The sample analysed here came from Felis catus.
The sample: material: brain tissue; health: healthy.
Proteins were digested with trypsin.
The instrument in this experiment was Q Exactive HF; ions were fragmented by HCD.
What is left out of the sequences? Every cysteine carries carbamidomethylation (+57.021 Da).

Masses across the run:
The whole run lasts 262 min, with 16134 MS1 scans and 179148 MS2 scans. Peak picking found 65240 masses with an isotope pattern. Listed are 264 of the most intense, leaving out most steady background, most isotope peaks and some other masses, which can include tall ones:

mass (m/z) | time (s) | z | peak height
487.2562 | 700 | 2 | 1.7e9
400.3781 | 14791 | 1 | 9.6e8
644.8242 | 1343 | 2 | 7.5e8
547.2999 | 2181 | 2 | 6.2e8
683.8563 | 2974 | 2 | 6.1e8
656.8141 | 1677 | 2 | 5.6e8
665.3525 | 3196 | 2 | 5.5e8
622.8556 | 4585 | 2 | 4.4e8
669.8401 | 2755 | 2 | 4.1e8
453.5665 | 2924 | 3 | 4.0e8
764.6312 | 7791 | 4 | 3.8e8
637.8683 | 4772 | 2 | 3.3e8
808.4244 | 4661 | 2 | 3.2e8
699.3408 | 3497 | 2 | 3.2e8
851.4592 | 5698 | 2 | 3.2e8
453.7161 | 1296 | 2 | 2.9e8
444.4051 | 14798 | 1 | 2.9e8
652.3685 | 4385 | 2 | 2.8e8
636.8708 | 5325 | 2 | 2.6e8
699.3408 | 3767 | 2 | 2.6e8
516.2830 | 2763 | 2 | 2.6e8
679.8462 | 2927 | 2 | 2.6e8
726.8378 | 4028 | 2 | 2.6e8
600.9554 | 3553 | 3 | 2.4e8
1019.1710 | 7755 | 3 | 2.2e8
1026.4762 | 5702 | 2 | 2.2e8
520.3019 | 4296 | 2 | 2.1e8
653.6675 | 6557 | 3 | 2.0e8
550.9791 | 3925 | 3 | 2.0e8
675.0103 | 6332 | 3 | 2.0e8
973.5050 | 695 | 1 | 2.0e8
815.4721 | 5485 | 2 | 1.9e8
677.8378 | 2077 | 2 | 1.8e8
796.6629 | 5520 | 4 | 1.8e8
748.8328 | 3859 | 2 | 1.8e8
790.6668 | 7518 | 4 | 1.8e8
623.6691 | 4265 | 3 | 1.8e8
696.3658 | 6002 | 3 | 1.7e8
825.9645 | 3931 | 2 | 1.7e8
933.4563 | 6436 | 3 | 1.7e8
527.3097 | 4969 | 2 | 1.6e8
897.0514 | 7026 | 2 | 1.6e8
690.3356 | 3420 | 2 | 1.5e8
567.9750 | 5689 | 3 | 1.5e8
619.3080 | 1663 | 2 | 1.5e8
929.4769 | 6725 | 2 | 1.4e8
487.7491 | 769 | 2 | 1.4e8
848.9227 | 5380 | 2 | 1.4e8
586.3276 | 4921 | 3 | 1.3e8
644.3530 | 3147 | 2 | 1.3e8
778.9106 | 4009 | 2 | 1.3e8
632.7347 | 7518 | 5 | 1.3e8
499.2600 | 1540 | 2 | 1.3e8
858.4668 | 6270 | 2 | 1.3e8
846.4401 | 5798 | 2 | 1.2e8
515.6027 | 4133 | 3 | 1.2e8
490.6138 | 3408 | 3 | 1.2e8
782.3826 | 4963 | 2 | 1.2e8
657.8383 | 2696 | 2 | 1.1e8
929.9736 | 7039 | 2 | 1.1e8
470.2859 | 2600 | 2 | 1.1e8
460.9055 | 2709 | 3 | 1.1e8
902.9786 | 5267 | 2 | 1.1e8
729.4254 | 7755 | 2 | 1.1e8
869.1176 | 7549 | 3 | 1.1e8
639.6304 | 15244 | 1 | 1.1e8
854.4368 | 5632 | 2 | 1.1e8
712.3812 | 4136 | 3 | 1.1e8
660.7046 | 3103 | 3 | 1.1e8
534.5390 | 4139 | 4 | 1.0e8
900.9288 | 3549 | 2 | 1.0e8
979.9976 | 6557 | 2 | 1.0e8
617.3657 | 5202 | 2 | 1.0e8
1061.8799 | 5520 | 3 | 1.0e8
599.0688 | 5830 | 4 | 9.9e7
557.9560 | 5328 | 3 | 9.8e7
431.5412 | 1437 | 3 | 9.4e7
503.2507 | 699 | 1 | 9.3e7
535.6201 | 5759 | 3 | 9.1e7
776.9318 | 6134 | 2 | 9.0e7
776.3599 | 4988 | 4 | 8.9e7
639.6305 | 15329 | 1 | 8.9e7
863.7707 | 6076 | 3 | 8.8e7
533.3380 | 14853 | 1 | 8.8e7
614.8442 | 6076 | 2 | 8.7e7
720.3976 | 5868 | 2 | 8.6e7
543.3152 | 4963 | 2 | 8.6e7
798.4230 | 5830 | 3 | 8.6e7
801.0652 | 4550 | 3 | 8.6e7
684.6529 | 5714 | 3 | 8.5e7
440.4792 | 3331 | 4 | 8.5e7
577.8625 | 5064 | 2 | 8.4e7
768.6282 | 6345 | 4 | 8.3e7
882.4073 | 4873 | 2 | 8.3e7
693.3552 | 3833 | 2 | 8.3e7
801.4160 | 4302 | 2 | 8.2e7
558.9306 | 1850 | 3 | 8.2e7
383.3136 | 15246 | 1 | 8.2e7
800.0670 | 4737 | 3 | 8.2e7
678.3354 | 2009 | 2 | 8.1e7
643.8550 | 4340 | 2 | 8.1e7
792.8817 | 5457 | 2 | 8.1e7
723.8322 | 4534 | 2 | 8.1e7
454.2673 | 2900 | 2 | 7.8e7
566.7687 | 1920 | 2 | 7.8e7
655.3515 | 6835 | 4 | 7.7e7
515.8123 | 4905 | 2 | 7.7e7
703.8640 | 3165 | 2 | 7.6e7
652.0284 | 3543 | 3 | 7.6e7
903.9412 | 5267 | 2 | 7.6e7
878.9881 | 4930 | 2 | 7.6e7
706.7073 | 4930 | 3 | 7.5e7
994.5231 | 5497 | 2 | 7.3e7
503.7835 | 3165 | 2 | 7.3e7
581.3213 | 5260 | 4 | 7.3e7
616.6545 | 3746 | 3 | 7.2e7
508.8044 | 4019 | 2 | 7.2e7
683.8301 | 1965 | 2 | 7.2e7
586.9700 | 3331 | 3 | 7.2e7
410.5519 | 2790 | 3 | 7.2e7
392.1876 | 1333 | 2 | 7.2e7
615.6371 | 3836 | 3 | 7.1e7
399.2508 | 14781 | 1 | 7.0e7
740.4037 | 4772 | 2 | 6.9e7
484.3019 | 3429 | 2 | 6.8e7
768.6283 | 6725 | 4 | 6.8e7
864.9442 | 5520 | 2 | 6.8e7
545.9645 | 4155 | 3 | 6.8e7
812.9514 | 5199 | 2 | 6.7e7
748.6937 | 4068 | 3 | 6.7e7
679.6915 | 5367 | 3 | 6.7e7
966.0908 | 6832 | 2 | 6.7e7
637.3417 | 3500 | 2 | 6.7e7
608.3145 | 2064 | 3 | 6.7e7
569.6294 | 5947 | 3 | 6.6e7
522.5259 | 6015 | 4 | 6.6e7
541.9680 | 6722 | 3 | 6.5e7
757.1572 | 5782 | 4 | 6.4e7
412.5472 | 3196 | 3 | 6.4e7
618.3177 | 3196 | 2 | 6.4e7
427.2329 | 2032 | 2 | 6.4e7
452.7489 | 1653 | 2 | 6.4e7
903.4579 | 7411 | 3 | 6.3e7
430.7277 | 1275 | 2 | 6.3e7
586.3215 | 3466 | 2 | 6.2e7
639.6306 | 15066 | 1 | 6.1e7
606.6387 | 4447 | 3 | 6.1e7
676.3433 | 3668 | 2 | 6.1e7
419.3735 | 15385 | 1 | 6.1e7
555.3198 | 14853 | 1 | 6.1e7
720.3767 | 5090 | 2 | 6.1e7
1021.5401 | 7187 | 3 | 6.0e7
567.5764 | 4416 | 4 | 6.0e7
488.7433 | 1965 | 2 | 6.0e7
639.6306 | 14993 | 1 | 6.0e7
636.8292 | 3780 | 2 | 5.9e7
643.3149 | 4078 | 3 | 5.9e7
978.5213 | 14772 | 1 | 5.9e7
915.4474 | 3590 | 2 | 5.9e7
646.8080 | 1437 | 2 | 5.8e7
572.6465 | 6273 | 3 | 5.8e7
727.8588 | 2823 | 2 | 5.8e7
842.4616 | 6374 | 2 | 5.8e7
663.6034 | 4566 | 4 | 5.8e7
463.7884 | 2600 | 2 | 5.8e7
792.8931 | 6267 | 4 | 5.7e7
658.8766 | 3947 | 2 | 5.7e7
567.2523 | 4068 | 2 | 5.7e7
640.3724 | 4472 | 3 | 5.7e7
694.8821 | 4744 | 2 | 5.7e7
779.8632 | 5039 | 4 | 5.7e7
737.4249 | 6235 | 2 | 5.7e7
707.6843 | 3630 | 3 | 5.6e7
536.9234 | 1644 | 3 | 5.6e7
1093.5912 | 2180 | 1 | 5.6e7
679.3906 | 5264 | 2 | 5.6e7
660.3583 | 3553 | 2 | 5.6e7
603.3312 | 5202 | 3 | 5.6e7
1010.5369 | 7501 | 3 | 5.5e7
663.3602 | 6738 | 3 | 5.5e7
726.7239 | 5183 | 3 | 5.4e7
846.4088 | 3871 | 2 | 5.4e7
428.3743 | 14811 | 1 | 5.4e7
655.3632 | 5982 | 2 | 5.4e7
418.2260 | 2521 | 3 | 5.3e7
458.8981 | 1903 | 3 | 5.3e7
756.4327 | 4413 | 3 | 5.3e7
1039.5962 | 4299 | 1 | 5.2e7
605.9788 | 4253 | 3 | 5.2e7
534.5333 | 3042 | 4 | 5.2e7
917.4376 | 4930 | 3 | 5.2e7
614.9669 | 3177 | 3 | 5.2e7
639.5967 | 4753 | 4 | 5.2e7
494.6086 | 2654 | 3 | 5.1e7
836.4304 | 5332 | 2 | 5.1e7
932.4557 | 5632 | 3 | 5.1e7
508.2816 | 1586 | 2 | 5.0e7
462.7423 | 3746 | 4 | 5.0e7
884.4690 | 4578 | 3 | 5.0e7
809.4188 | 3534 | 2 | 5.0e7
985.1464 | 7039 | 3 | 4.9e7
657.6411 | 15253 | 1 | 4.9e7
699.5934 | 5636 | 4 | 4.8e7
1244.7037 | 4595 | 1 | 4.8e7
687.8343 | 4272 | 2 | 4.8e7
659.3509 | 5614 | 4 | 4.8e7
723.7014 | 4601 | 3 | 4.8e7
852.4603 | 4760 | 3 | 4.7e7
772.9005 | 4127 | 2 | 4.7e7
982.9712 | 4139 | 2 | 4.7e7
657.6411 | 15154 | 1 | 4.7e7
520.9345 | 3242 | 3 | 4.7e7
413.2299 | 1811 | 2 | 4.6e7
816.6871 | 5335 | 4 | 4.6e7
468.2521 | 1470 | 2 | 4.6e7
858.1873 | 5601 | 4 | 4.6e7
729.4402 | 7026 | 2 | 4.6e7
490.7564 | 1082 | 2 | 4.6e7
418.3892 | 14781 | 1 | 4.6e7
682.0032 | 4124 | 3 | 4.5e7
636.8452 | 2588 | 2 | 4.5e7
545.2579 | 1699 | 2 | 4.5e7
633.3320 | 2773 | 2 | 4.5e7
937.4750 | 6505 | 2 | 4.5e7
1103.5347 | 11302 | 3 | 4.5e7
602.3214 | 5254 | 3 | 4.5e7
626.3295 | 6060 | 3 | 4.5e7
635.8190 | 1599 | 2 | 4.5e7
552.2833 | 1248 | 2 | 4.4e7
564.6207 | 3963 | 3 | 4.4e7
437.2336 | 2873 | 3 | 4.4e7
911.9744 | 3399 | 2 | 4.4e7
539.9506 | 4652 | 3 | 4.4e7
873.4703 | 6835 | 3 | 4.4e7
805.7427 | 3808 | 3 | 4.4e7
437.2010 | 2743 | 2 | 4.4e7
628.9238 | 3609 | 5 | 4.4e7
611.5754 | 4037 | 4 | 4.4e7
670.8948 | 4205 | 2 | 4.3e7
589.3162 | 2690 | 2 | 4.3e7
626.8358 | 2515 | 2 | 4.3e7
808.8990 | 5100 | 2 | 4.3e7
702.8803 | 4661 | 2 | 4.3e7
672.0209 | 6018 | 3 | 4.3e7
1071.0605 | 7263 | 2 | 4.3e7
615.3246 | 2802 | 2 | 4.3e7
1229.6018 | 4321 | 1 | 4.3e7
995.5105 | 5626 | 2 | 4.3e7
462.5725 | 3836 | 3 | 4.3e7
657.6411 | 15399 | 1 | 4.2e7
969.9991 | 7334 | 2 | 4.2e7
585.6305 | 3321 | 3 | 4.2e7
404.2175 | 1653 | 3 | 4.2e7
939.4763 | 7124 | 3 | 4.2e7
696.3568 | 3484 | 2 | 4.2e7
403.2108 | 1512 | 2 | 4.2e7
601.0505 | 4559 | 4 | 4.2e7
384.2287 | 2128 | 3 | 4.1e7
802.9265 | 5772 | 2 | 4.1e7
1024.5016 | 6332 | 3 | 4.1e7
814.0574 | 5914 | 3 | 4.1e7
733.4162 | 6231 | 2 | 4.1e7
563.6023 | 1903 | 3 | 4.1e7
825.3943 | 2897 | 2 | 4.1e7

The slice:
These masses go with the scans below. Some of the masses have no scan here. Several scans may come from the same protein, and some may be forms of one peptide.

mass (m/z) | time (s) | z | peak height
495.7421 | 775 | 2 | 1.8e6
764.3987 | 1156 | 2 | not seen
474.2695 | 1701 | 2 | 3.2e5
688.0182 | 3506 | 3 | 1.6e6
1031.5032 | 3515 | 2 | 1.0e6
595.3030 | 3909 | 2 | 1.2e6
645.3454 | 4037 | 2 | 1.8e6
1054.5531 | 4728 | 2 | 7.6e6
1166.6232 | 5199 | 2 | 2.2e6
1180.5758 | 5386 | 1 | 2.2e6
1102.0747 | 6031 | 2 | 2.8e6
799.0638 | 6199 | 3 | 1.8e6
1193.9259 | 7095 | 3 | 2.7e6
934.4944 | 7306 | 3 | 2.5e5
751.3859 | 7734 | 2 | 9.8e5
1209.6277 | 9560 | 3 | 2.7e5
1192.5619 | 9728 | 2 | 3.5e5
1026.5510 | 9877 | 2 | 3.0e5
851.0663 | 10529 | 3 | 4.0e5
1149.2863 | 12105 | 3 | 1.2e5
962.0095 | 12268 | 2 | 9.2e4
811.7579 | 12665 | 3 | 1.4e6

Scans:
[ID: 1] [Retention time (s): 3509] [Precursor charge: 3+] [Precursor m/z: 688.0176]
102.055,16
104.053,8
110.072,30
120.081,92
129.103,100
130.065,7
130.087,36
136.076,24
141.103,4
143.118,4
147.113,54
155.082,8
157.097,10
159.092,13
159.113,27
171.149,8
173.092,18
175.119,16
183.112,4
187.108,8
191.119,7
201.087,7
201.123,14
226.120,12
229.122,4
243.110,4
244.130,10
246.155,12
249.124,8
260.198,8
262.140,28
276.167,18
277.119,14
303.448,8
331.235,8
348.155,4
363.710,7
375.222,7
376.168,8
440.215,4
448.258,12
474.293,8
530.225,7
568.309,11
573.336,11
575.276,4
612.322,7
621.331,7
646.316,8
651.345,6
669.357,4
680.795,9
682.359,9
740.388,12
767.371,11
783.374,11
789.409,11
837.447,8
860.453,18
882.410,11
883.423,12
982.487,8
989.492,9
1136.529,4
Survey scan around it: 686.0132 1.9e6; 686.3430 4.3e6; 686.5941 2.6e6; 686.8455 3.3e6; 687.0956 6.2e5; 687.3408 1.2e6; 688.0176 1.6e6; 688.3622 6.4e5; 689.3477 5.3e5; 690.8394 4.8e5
Peak assignments: 102.06 [E immonium], 120.08 [F immonium], 129.10 [y1-H2O], 130.09 [y1-NH3], 147.11 [y1], 159.11 [a2], 187.11 [b2], 260.20 [y2], 331.24 [y3], 348.16 [int(AFE)], 573.34 [y5], 646.32 [y12-NH3²⁺], 789.41 [y7], 837.45 [b9-H2O], 860.45 [y8], 989.49 [y9]
Likeliest peptide: SVKGPDGLTAFEATDNQAIK, 0.90

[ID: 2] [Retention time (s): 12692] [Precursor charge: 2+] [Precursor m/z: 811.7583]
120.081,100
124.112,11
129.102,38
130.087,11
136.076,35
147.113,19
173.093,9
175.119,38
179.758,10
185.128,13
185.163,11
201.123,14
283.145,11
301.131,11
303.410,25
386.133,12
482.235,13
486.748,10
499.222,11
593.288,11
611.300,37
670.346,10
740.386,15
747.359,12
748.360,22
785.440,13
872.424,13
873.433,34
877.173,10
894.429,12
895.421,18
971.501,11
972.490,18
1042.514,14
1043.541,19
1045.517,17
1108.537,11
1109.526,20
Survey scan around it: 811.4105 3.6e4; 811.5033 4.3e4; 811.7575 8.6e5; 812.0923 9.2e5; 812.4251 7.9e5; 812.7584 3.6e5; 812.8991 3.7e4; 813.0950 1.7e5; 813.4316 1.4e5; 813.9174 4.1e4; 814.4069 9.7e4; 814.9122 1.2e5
Peak assignments: none
Likeliest peptide: no peptide assigned

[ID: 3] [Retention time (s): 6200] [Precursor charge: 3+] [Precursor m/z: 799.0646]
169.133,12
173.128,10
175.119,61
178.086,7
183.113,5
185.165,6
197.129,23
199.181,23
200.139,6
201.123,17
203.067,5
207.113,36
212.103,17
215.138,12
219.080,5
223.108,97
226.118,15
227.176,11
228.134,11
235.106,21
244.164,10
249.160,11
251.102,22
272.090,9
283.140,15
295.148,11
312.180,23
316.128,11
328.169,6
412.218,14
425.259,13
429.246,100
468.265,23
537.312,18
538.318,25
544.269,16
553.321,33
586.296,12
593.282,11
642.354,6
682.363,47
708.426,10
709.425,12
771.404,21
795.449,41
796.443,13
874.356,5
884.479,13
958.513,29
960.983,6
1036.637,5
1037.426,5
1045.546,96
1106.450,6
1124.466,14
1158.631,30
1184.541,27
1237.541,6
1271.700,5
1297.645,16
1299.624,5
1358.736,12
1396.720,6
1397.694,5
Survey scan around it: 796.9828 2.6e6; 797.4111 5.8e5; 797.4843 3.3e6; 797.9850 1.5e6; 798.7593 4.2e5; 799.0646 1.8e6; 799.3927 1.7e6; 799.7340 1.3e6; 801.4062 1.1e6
Peak assignments: 173.13 [int(SL-CO)], 175.12 [y1], 183.11 [int(SL-H2O)], 199.18 [int(LI-CO)], 201.12 [int(SL)], 223.11 [a2], 227.18 [int(LI)], 251.10 [b2], 295.15 [y2-NH3], 312.18 [y2], 316.13 [int(WE)], 425.26 [y3], 553.32 [y4], 682.36 [y5], 795.45 [y6], 958.51 [y7], 1037.43 [b8], 1045.55 [y8], 1106.45 [b9-H2O], 1124.47 [b9], 1158.63 [y9], 1237.54 [b10], 1271.70 [y10], 1358.74 [y11]
Likeliest peptide: SYWEDNKNSLISYLEQIHR, 0.99
Further peaks fit a co-eluting peptide: YALTHPDTVEGLVLINIDPNAK (3+, m/z 798.42): 235.11 [b2], 429.25 [y4], 586.30 [b5], 771.40 [y7], 884.48 [y8], 1297.65 [b12], 1396.72 [b13]

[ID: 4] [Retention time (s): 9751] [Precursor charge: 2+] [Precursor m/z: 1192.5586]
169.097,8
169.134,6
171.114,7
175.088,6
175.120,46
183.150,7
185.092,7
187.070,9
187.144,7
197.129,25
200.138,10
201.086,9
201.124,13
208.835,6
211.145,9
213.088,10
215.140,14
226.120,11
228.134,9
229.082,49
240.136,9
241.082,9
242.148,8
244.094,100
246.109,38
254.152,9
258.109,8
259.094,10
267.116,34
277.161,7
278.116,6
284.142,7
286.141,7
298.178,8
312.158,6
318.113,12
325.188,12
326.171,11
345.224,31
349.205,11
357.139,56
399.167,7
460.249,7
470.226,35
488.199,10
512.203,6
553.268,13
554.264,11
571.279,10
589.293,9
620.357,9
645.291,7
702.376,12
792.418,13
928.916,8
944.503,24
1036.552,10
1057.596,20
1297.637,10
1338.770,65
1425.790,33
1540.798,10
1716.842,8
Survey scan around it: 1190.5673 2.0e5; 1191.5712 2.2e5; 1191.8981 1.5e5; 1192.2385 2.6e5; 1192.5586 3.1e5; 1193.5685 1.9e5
Peak assignments: 175.12 [y1], 187.07 [b2], 244.09 [int(ADG)], 286.14 [int(DAV)], 318.11 [b3], 345.22 [y3], 399.17 [int(PWD)], 460.25 [y4], 571.28 [y5-H2O], 589.29 [y5], 702.38 [y6], 944.50 [y8], 1057.60 [y9], 1338.77 [y12], 1425.79 [y13], 1540.80 [y14]
Likeliest peptide: DAMADGPWDSPALILELEDAVR, 0.99

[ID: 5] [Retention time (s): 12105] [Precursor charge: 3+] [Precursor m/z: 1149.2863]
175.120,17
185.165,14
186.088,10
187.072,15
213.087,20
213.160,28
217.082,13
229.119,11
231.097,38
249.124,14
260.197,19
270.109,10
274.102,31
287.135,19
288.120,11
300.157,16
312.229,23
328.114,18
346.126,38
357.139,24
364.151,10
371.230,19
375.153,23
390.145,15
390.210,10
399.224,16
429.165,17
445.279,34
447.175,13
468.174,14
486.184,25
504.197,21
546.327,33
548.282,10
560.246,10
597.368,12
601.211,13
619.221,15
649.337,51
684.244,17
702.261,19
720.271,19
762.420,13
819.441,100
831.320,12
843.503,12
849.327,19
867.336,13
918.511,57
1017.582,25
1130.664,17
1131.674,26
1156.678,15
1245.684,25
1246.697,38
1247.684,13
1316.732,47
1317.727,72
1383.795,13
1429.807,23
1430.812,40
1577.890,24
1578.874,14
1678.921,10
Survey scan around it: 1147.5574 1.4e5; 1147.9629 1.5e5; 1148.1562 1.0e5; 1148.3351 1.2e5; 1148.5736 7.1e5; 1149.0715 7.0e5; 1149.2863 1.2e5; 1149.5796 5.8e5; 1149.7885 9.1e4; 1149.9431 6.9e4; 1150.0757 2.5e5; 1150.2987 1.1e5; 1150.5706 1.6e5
Peak assignments: 175.12 [y1], 185.17 [a2], 213.16 [b2], 312.23 [b3], 390.21 [y3], 597.37 [b5], 843.50 [y7], 1156.68 [y10], 1383.80 [y13]
Likeliest peptide: VIVVWVGTNNHENTAEEVAGGIEAIVQLINTR, 0.90

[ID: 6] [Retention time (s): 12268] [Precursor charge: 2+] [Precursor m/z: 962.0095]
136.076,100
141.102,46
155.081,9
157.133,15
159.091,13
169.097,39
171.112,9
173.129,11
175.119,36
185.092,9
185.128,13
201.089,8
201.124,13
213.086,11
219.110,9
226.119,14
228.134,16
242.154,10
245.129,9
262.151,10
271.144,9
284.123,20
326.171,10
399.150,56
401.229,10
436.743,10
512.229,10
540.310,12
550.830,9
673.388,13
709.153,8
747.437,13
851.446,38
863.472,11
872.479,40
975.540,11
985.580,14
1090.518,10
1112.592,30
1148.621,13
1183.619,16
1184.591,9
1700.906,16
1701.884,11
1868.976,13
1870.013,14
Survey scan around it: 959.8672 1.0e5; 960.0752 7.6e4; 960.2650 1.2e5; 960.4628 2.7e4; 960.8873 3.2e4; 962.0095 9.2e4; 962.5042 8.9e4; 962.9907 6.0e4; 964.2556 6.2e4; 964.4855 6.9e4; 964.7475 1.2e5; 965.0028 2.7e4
Peak assignments: none
Likeliest peptide: not identified

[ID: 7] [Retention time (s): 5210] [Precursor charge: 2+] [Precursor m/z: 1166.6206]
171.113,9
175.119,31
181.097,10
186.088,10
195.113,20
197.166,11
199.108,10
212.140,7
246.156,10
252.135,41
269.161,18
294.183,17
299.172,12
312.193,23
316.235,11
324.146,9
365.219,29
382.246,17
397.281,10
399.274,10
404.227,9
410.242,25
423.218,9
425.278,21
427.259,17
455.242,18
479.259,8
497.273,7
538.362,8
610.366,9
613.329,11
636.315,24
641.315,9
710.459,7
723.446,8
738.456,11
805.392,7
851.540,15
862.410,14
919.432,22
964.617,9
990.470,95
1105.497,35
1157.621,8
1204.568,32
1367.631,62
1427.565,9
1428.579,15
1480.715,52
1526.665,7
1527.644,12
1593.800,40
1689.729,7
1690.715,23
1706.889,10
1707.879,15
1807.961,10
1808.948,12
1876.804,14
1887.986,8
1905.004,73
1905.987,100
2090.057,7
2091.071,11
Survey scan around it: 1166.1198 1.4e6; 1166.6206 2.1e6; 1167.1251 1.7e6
Peak assignments: 171.11 [int(IG)], 175.12 [y1], 181.10 [int(PT-H2O)], 186.09 [int(GQ)], 199.11 [int(PT)], 294.18 [int(PTL-H2O)], 299.17 [int(IGQ)], 312.19 [int(PTL)], 404.23 [y3], 410.24 [b4-NH3], 425.28 [int(PTLL)], 538.36 [int(PTLLL)], 636.32 [y5], 710.46 [a7], 738.46 [b7], 851.54 [b8], 862.41 [y7], 919.43 [y8], 964.62 [b9], 990.47 [y9], 1105.50 [y10], 1157.62 [p-NH3²⁺], 1204.57 [y11], 1367.63 [y12], 1480.72 [y13], 1593.80 [y14], 1706.89 [y15], 1707.88 [y15 isotope], 2090.06 [y19], 2091.07 [y19 isotope]
Likeliest peptide: KIGQPTLLLYVDAGPETMTQR with an M+1 precursor, 0.99

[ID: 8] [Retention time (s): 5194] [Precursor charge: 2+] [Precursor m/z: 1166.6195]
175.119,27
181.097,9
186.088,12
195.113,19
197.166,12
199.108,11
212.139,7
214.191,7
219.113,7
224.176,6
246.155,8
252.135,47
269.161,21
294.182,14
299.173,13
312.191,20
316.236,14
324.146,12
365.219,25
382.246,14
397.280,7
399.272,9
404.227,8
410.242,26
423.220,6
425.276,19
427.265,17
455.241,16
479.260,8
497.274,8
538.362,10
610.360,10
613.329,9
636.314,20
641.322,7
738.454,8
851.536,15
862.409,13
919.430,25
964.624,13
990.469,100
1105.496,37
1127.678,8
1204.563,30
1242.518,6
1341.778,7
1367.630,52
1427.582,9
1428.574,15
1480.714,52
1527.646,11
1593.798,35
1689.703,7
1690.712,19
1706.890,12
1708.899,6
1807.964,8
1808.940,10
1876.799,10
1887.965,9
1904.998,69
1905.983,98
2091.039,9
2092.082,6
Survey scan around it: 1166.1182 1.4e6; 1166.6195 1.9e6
Peak assignments: 175.12 [y1], 181.10 [int(PT-H2O)], 186.09 [int(GQ)], 199.11 [int(PT)], 214.19 [a2], 224.18 [b2-H2O], 294.18 [int(PTL-H2O)], 299.17 [int(IGQ)], 312.19 [int(PTL)], 399.27 [a4], 404.23 [y3], 410.24 [b4-NH3], 425.28 [int(PTLL)], 427.27 [b4], 538.36 [int(PTLLL)], 636.31 [y5], 738.45 [b7], 851.54 [b8], 862.41 [y7], 919.43 [y8], 964.62 [b9], 990.47 [y9], 1105.50 [y10], 1127.68 [b10], 1204.56 [y11], 1341.78 [b12], 1367.63 [y12], 1480.71 [y13], 1593.80 [y14], 1706.89 [y15], 1887.97 [y17-NH3], 1905.00 [y17]
Likeliest peptide: KIGQPTLLLYVDAGPETMTQR with an M+1 precursor, 0.99

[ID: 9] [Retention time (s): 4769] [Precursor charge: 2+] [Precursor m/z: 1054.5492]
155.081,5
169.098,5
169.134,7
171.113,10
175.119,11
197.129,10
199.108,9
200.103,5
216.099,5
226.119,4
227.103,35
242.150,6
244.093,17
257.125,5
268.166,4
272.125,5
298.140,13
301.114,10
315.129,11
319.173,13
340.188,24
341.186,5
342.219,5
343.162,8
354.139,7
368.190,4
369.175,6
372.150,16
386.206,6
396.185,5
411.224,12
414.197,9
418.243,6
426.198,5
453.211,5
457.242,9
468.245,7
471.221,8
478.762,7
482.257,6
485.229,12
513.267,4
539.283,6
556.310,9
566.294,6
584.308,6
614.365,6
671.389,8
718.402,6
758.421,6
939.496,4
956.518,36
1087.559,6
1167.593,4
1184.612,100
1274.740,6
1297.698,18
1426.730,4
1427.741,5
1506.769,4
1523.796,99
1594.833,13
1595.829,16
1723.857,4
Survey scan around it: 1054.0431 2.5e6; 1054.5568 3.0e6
Peak assignments: 155.08 [int(GP)], 169.10 [int(AP)], 169.13 [int(PV-CO)], 171.11 [b2], 175.12 [y1], 197.13 [int(PV)], 199.11 [int(PT)], 200.10 [int(GAA)], 227.10 [int(PE)], 244.09 [int(N[+0.9840]GA)], 272.13 [int(VN[+0.9840]G)], 298.14 [int(APE)], 315.13 [int(N[+0.9840]GAA)], 319.17 [y3], 340.19 [int(PEL)], 343.16 [int(VN[+0.9840]GA)], 369.18 [int(AAPE)], 411.22 [int(APEL)], 418.24 [y4], 513.27 [b6], 539.28 [int(PTSGPV)], 556.31 [a7], 566.29 [b7-H2O], 584.31 [b7], 614.37 [y6], 671.39 [y7], 758.42 [y8], 939.50 [y10-NH3], 956.52 [y10], 1087.56 [y11], 1167.59 [y12-NH3], 1184.61 [y12], 1297.70 [y13], 1426.73 [y14], 1427.74 [y14 isotope], 1506.77 [y15-NH3], 1523.80 [y15], 1594.83 [y16], 1595.83 [y16 isotope]
Likeliest peptide: GIVN[+0.9840]GAAPELPMPTSGPVVGSR with an M+1 precursor, 0.90

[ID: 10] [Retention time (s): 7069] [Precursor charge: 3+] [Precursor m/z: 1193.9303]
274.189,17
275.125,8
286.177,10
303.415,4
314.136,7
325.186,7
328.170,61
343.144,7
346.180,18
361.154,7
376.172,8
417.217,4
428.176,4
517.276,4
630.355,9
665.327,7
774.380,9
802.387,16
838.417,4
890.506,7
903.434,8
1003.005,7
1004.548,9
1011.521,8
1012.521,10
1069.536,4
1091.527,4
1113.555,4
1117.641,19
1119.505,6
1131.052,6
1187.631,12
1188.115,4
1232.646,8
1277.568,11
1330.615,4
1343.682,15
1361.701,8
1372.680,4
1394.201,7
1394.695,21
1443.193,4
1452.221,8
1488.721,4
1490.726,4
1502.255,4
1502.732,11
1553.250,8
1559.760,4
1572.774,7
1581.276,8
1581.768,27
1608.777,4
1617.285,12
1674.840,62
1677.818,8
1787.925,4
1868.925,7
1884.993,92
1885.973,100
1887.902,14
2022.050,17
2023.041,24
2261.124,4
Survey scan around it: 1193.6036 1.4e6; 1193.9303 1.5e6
Peak assignments: 274.19 [y2], 275.13 [int(HH)], 286.18 [int(TIA)], 314.14 [int(DTP)], 328.17 [b3-H2O], 346.18 [b3], 376.17 [int(THH)], 417.22 [b4], 517.28 [y4], 630.36 [y5], 665.33 [int(PTDITH)], 890.51 [y7], 1003.01 [y17-NH3²⁺], 1004.55 [y8], 1011.52 [y17²⁺], 1117.64 [y9], 1232.65 [y10], 1343.68 [y23²⁺], 1361.70 [y11], 1394.20 [y24²⁺], 1394.70 [y24²⁺ isotope], 1443.19 [y25-NH3²⁺], 1490.73 [y12], 1502.26 [y26²⁺], 1559.76 [y13-H2O], 1572.77 [y28-NH3²⁺], 1581.28 [y28²⁺], 1581.77 [y28²⁺ isotope], 1674.84 [y14], 1787.93 [y15], 1884.99 [y16], 2022.05 [y17], 2023.04 [y17 isotope]
Likeliest peptide: MTIAGTTDTPTDITHHPIPSEEDINFILNEVR with an M+2 precursor, 0.99

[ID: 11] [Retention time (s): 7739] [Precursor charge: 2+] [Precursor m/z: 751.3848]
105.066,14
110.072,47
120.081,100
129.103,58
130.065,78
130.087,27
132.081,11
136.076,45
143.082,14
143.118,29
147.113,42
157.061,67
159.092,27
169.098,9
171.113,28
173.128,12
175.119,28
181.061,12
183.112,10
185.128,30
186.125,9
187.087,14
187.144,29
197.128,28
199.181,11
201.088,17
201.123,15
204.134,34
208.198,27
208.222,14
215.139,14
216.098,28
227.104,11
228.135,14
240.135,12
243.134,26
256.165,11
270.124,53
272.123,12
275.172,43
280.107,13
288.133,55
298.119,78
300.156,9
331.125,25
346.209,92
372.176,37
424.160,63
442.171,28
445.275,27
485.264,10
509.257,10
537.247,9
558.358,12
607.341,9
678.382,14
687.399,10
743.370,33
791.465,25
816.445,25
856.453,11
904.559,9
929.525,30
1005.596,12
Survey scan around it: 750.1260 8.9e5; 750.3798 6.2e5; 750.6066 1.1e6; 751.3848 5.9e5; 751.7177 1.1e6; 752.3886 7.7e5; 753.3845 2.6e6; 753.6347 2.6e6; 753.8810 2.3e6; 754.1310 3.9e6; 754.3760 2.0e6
Peak assignments: 129.10 [y1-H2O], 130.09 [y1-NH3], 147.11 [y1], 159.09 [W immonium], 186.13 [y2-H2O], 204.13 [y2], 275.17 [y3], 288.13 [a2], 298.12 [b2-H2O], 346.21 [y4], 372.18 [int(LEE)], 442.17 [b4-H2O], 445.28 [y5], 558.36 [y6], 687.40 [y7], 816.45 [y8], 929.53 [y9]
Likeliest peptide: EWGSLLEELVAAGK, 0.90

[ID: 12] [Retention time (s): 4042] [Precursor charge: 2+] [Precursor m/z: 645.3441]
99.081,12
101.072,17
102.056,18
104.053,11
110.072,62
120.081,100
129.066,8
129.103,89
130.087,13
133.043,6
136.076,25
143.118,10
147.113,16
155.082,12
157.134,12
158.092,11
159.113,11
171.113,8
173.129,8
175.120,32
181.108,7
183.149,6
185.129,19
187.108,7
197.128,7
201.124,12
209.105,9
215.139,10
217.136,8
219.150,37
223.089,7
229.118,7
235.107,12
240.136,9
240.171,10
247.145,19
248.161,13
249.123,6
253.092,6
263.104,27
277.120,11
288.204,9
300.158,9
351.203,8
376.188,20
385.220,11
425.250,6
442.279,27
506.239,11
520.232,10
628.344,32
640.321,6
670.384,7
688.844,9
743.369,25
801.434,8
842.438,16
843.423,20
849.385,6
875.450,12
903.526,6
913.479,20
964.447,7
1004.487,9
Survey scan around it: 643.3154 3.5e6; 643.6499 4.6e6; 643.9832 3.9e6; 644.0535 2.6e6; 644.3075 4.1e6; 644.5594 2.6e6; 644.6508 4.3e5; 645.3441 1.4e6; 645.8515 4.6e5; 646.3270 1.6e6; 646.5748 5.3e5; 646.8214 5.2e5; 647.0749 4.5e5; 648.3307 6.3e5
Peak assignments: 102.06 [E immonium], 104.05 [M immonium], 110.07 [H immonium], 120.08 [F immonium], 129.10 [y1-H2O], 130.09 [y1-NH3], 147.11 [y1], 219.15 [a2], 247.15 [b2], 248.16 [y2], 376.19 [b3], 385.22 [y3], 670.38 [y6], 801.43 [y7]
Likeliest peptide: VFELMTALHTK, 0.99

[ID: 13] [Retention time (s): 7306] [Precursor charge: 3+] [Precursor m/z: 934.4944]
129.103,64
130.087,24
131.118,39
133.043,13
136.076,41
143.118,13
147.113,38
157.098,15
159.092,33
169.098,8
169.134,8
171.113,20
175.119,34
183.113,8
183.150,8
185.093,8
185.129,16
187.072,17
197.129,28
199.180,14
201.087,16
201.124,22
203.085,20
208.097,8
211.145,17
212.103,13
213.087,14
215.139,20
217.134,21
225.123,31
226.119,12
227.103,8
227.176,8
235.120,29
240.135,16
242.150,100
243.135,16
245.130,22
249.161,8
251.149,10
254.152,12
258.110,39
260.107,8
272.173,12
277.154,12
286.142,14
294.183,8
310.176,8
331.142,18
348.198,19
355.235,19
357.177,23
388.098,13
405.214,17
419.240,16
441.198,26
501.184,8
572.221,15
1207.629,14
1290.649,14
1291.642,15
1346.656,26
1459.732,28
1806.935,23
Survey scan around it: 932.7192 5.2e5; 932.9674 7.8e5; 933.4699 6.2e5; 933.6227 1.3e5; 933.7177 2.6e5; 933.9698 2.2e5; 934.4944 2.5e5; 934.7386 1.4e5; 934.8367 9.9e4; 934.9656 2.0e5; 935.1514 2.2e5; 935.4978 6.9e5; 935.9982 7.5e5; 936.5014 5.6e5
Peak assignments: 136.08 [Y immonium], 175.12 [y1], 225.12 [b2-NH3], 242.15 [b2], 272.17 [y2], 405.21 [b3], 419.24 [y3], 1346.66 [y11], 1459.73 [y12], 1806.94 [y15]
Likeliest peptide: LQYLAFMQPHLLGNEFTHLEFPR, 0.90

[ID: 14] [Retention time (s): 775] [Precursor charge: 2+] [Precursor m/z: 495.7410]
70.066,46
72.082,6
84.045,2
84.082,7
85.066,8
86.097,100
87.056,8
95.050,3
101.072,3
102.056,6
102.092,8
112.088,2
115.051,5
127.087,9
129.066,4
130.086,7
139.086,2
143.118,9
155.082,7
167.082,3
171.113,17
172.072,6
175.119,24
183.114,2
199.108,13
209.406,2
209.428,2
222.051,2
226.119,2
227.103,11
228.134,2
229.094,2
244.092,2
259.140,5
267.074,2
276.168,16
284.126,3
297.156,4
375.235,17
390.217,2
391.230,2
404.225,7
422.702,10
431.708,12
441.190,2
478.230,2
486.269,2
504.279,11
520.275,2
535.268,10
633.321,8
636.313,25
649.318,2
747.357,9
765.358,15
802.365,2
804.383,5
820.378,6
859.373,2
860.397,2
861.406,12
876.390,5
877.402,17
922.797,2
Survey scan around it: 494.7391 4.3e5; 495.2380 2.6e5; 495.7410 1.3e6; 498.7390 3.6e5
Peak assignments: 70.07 [P immonium], 84.05 [E-H2O immonium], 101.07 [a2], 102.06 [E immonium], 112.09 [R-NH3 immonium], 129.07 [b2], 175.12 [y1], 226.12 [b3], 284.13 [int(GPE)], 404.23 [y3], 422.70 [y7-H2O²⁺], 431.71 [y7²⁺], 535.27 [y4], 636.31 [y5], 765.36 [y6]
Likeliest peptide: AGPETMTQR, 0.98

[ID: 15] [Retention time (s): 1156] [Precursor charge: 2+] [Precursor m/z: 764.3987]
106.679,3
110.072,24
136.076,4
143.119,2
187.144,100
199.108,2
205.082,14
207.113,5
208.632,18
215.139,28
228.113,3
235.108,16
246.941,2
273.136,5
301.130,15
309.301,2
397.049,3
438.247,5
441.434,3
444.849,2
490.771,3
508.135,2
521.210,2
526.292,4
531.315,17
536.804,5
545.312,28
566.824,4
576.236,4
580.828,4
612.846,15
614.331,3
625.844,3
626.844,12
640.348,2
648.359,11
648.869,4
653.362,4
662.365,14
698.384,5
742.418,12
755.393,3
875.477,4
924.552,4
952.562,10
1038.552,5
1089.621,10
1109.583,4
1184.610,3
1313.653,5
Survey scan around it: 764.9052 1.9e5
Peak assignments: 110.07 [H immonium], 136.08 [Y immonium], 187.14 [a2], 205.08 [y2], 207.11 [int(YA-CO)], 215.14 [b2], 235.11 [int(YA)], 273.14 [int(HY-CO)], 301.13 [int(HY)], 536.80 [b10-NH3²⁺], 545.31 [b10²⁺], 576.24 [y5], 614.33 [b6], 626.84 [b11²⁺], 653.36 [b12-H2O²⁺], 662.37 [b12²⁺], 742.42 [b7], 755.39 [p-H2O²⁺], 952.56 [b9], 1089.62 [b10], 1109.58 [y10-H2O], 1184.61 [y11], 1313.65 [y12]
Likeliest peptide: TLEGGRKPLHYAAD, 0.99

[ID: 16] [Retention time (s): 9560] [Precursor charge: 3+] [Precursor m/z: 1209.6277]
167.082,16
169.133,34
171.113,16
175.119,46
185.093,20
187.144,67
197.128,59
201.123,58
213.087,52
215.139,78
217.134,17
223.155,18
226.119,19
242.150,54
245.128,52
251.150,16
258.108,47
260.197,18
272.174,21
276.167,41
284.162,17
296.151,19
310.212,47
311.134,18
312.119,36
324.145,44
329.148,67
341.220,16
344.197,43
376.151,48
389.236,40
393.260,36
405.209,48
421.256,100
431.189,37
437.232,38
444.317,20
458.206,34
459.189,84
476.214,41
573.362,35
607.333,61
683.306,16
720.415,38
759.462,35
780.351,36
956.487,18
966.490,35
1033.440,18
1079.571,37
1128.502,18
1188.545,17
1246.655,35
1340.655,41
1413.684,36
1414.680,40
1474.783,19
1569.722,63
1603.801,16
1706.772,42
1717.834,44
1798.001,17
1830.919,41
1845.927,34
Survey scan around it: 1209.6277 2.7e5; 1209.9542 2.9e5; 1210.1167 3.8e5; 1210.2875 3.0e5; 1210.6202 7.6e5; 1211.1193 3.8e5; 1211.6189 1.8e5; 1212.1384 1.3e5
Peak assignments: 171.11 [b2], 175.12 [y1], 276.17 [y2], 344.20 [int(PFV)], 376.15 [int(PYD)], 393.26 [a4], 405.21 [y3], 421.26 [b4], 437.23 [int(IHW)], 607.33 [b5], 683.31 [y5], 720.42 [b6], 780.35 [y6], 966.49 [b8], 1079.57 [b9], 1128.50 [y9], 1340.66 [y11], 1569.72 [y14], 1603.80 [y28²⁺], 1706.77 [y15], 1717.83 [b31-H2O²⁺]
Likeliest peptide: AVIHWIMDIPFVLSANLHGGDLVANYPYDETR, 0.90

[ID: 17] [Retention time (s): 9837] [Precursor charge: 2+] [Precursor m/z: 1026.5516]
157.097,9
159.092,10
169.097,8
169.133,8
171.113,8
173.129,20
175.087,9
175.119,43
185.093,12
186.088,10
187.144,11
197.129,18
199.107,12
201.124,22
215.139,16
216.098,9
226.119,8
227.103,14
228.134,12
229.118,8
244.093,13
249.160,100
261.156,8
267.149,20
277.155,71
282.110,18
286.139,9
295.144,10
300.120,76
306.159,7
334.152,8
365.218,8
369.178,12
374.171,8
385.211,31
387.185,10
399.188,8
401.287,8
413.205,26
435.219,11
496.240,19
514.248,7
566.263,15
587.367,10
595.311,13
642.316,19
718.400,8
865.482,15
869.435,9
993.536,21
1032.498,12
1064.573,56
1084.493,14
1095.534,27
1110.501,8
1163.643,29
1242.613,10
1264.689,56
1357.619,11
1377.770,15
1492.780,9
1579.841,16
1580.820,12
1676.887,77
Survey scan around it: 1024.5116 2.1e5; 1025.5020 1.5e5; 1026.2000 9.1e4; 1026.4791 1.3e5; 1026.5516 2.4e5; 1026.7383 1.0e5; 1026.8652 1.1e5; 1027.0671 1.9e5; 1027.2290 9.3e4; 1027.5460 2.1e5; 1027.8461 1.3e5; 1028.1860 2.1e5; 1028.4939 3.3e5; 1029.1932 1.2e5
Peak assignments: 157.10 [int(PS-CO)], 159.09 [W immonium], 169.13 [int(VP-CO)], 171.11 [int(VA)], 173.13 [int(TV-CO)], 175.12 [y1], 185.09 [int(PS)], 187.14 [int(IT-CO)], 197.13 [int(VP)], 201.12 [int(TV)], 215.14 [int(IT)], 229.12 [int(DI)], 249.16 [a2], 277.16 [b2], 282.11 [int(PSD-H2O)], 300.12 [int(PSD)], 399.19 [int(VPSD)], 401.29 [y3], 413.21 [int(PSDI)], 514.25 [int(PSDIT)], 587.37 [y4], 865.48 [y6], 993.54 [y7], 1064.57 [y8], 1163.64 [y9], 1264.69 [y10], 1377.77 [y11], 1579.84 [y13], 1676.89 [y14]
Likeliest peptide: YLVPSDITVAQFMWIIR, 0.99

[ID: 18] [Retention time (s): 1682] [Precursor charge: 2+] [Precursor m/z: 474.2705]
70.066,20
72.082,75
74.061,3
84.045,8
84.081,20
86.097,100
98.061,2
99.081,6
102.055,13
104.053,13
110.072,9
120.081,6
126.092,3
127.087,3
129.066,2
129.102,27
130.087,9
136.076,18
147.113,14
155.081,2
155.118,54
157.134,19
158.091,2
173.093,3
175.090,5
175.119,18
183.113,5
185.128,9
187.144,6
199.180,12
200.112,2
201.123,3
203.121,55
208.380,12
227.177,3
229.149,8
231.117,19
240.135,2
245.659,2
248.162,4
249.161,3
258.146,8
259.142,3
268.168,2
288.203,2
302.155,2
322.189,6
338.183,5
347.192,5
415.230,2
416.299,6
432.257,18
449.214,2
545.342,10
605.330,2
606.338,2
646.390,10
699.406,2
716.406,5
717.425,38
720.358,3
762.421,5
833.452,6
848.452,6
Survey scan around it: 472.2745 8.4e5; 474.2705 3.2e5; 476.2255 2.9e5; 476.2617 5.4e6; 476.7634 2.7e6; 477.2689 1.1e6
Peak assignments: 72.08 [V immonium], 74.06 [T immonium], 86.10 [L/I immonium], 104.05 [M immonium], 155.08 [int(AT-H2O)], 158.09 [y1-NH3], 173.09 [int(AT)], 175.12 [y1], 183.11 [int(VT-H2O)], 201.12 [int(VT)], 203.12 [a2], 231.12 [b2], 240.14 [int(GVT-H2O)], 258.15 [int(GVT)], 259.14 [y2-NH3], 302.16 [b3], 415.23 [y4-NH3], 432.26 [y4], 545.34 [y5], 646.39 [y6], 717.43 [y7]
Likeliest peptide: VMATIGVTR, 0.99

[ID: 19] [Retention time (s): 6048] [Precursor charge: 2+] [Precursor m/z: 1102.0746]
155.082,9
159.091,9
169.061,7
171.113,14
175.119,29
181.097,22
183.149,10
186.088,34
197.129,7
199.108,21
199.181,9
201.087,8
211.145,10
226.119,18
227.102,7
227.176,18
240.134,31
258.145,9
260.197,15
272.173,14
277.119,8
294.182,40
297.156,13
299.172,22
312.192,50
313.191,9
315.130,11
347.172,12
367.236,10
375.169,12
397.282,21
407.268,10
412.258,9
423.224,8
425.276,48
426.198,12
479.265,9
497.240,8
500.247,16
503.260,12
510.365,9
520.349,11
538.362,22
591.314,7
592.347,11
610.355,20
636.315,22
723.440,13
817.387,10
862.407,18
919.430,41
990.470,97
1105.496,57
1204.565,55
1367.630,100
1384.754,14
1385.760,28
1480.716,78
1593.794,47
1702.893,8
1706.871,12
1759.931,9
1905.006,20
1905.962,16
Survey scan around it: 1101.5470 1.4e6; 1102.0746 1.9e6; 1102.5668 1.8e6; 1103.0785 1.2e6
Peak assignments: 155.08 [int(GP)], 171.11 [b2], 175.12 [y1], 181.10 [int(PT-H2O)], 186.09 [int(GQ)], 199.11 [int(PT)], 199.18 [int(LL-CO)], 226.12 [int(QP)], 227.10 [int(PE)], 227.18 [int(LL)], 294.18 [int(PTL-H2O)], 299.17 [b3], 312.19 [int(PTL)], 425.28 [int(PTLL)], 479.27 [b5-H2O], 538.36 [int(PTLLL)], 592.35 [b6-H2O], 610.36 [b6], 636.32 [y5], 723.44 [b7], 862.41 [y7], 919.43 [y8], 990.47 [y9], 1105.50 [y10], 1204.57 [y11], 1367.63 [y12], 1480.72 [y13], 1593.79 [y14], 1706.87 [y15]
Likeliest peptide: IGQPTLLLYVDAGPETMTQR, 0.99

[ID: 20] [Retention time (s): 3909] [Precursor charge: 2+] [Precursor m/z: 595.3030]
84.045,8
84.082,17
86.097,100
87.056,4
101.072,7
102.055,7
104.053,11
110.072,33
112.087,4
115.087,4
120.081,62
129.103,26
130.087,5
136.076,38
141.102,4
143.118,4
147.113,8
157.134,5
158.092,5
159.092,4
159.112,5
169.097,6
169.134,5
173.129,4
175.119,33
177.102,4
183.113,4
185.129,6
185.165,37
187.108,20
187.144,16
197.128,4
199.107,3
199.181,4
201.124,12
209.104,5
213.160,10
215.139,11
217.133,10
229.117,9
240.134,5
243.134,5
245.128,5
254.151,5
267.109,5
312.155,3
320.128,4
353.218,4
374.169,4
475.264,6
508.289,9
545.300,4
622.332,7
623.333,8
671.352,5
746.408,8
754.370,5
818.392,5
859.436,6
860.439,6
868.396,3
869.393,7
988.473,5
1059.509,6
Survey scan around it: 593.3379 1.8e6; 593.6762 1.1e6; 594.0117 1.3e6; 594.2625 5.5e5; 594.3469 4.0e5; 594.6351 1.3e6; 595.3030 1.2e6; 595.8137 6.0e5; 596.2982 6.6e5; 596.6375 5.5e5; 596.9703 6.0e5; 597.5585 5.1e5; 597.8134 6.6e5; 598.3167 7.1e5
Peak assignments: 84.05 [E-H2O immonium], 86.10 [L/I immonium], 87.06 [N immonium], 101.07 [Q immonium], 102.06 [E immonium], 112.09 [R-NH3 immonium], 158.09 [y1-NH3], 173.13 [a2], 175.12 [y1], 183.11 [b2-H2O], 201.12 [b2], 312.16 [b3-H2O], 475.26 [y4], 860.44 [y7]
Likeliest peptide: SLENRDAQTR, 0.40

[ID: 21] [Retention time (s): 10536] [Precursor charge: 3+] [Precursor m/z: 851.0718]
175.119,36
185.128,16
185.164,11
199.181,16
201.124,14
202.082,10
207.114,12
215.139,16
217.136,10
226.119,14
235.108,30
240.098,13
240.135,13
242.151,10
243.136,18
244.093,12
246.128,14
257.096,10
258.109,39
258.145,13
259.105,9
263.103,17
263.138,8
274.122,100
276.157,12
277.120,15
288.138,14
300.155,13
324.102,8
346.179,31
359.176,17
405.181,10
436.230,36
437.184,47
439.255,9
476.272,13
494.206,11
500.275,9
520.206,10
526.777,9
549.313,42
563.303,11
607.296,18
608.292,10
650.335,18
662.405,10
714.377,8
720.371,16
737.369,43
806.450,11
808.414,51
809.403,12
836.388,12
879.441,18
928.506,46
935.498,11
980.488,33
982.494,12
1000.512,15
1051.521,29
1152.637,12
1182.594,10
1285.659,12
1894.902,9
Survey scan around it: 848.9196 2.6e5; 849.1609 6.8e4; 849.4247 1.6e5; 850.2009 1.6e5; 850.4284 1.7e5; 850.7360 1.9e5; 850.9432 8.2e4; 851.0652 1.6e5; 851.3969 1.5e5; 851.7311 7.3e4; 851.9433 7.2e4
Peak assignments: none
Likeliest peptide: unknown

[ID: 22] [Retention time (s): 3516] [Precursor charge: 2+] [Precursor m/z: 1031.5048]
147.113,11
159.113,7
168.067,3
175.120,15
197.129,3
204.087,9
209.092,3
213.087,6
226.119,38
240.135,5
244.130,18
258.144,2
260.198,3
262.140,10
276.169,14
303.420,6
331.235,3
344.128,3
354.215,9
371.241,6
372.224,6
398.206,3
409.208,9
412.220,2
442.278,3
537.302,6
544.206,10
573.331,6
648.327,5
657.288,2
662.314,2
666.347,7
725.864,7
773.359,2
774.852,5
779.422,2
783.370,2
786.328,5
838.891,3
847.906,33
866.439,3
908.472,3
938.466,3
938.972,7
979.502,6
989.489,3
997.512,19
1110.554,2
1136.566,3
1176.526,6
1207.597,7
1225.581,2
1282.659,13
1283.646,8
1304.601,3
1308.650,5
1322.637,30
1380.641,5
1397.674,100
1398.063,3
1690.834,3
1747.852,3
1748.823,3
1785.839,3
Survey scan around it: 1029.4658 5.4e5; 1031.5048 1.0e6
The same neutral mass as scan 1, in a different charge state and at about the same time. Shared peaks include that scan's y1, y2, y3, y5 and y9.
Peak assignments: 147.11 [y1], 159.11 [a2], 260.20 [y2], 331.24 [y3], 354.22 [b4-H2O], 372.22 [b4], 573.33 [y5], 938.47 [y18²⁺], 979.50 [y19-NH3²⁺], 989.49 [y9], 1136.57 [y10], 1207.60 [y11], 1308.65 [y12], 1690.83 [y16], 1747.85 [y17], 1785.84 [b18-NH3]
Likeliest peptide: SVKGPDGLTAFEATDNQAIK, 0.90

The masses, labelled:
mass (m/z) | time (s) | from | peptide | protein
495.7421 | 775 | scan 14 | AGPETMTQR | AK1
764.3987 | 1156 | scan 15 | TLEGGRKPLHYAAD | MTPN
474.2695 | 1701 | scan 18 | VMATIGVTR | PPM1H
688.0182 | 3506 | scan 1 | SVKGPDGLTAFEATDNQAIK | MTPN
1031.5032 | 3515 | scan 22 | SVKGPDGLTAFEATDNQAIK | MTPN
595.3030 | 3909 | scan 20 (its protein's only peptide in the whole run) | SLENRDAQTR (only a guess) | CIBAR1, if the peptide is right (rests on one peptide)
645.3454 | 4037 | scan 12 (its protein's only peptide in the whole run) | VFELMTALHTK | PSME1 (rests on one peptide)
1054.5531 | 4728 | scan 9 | GIVN[+0.9840]GAAPELPMPTSGPVVGSR with an M+1 precursor | PGM1
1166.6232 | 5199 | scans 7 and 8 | KIGQPTLLLYVDAGPETMTQR with an M+1 precursor | AK1
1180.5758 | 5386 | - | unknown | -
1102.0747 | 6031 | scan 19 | IGQPTLLLYVDAGPETMTQR | AK1
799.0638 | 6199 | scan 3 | SYWEDNKNSLISYLEQIHR | CPE
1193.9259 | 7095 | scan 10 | MTIAGTTDTPTDITHHPIPSEEDINFILNEVR with an M+2 precursor | GPD2
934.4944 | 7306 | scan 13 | LQYLAFMQPHLLGNEFTHLEFPR | PPM1H
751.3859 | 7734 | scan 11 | EWGSLLEELVAAGK | PFKL
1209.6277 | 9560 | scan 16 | AVIHWIMDIPFVLSANLHGGDLVANYPYDETR | CPE
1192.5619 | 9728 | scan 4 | DAMADGPWDSPALILELEDAVR | NPTXR
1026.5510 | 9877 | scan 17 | YLVPSDITVAQFMWIIR | GABARAPL2
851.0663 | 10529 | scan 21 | unknown | -
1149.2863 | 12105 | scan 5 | VIVVWVGTNNHENTAEEVAGGIEAIVQLINTR | PAFAH1B2
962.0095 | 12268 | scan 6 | unknown | -
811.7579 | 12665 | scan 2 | unknown | -

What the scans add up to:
- Scans 1, 15 and 22: 2 peptides of Myotrophin (MTPN, A0ABI7WJ74). These scans cover residues 31-44 and 95-114 of its 118 residues.
- Scans 3 and 16: 2 peptides of Carboxypeptidase E (CPE, A0ABI7X3K8). These scans cover residues 231-262 and 356-374 of its 476 residues.
- Scans 7, 8, 14 and 19: 3 peptides of Adenylate kinase isoenzyme 1 (AK1, A0ABI8ALV9). These scans cover residues 143-163 of its 229 residues.
- Scans 13 and 18: 2 peptides of PPM-type phosphatase domain-containing protein (PPM1H, A0ABI7XNA8). These scans cover residues 324-346 and 391-399 of its 523 residues.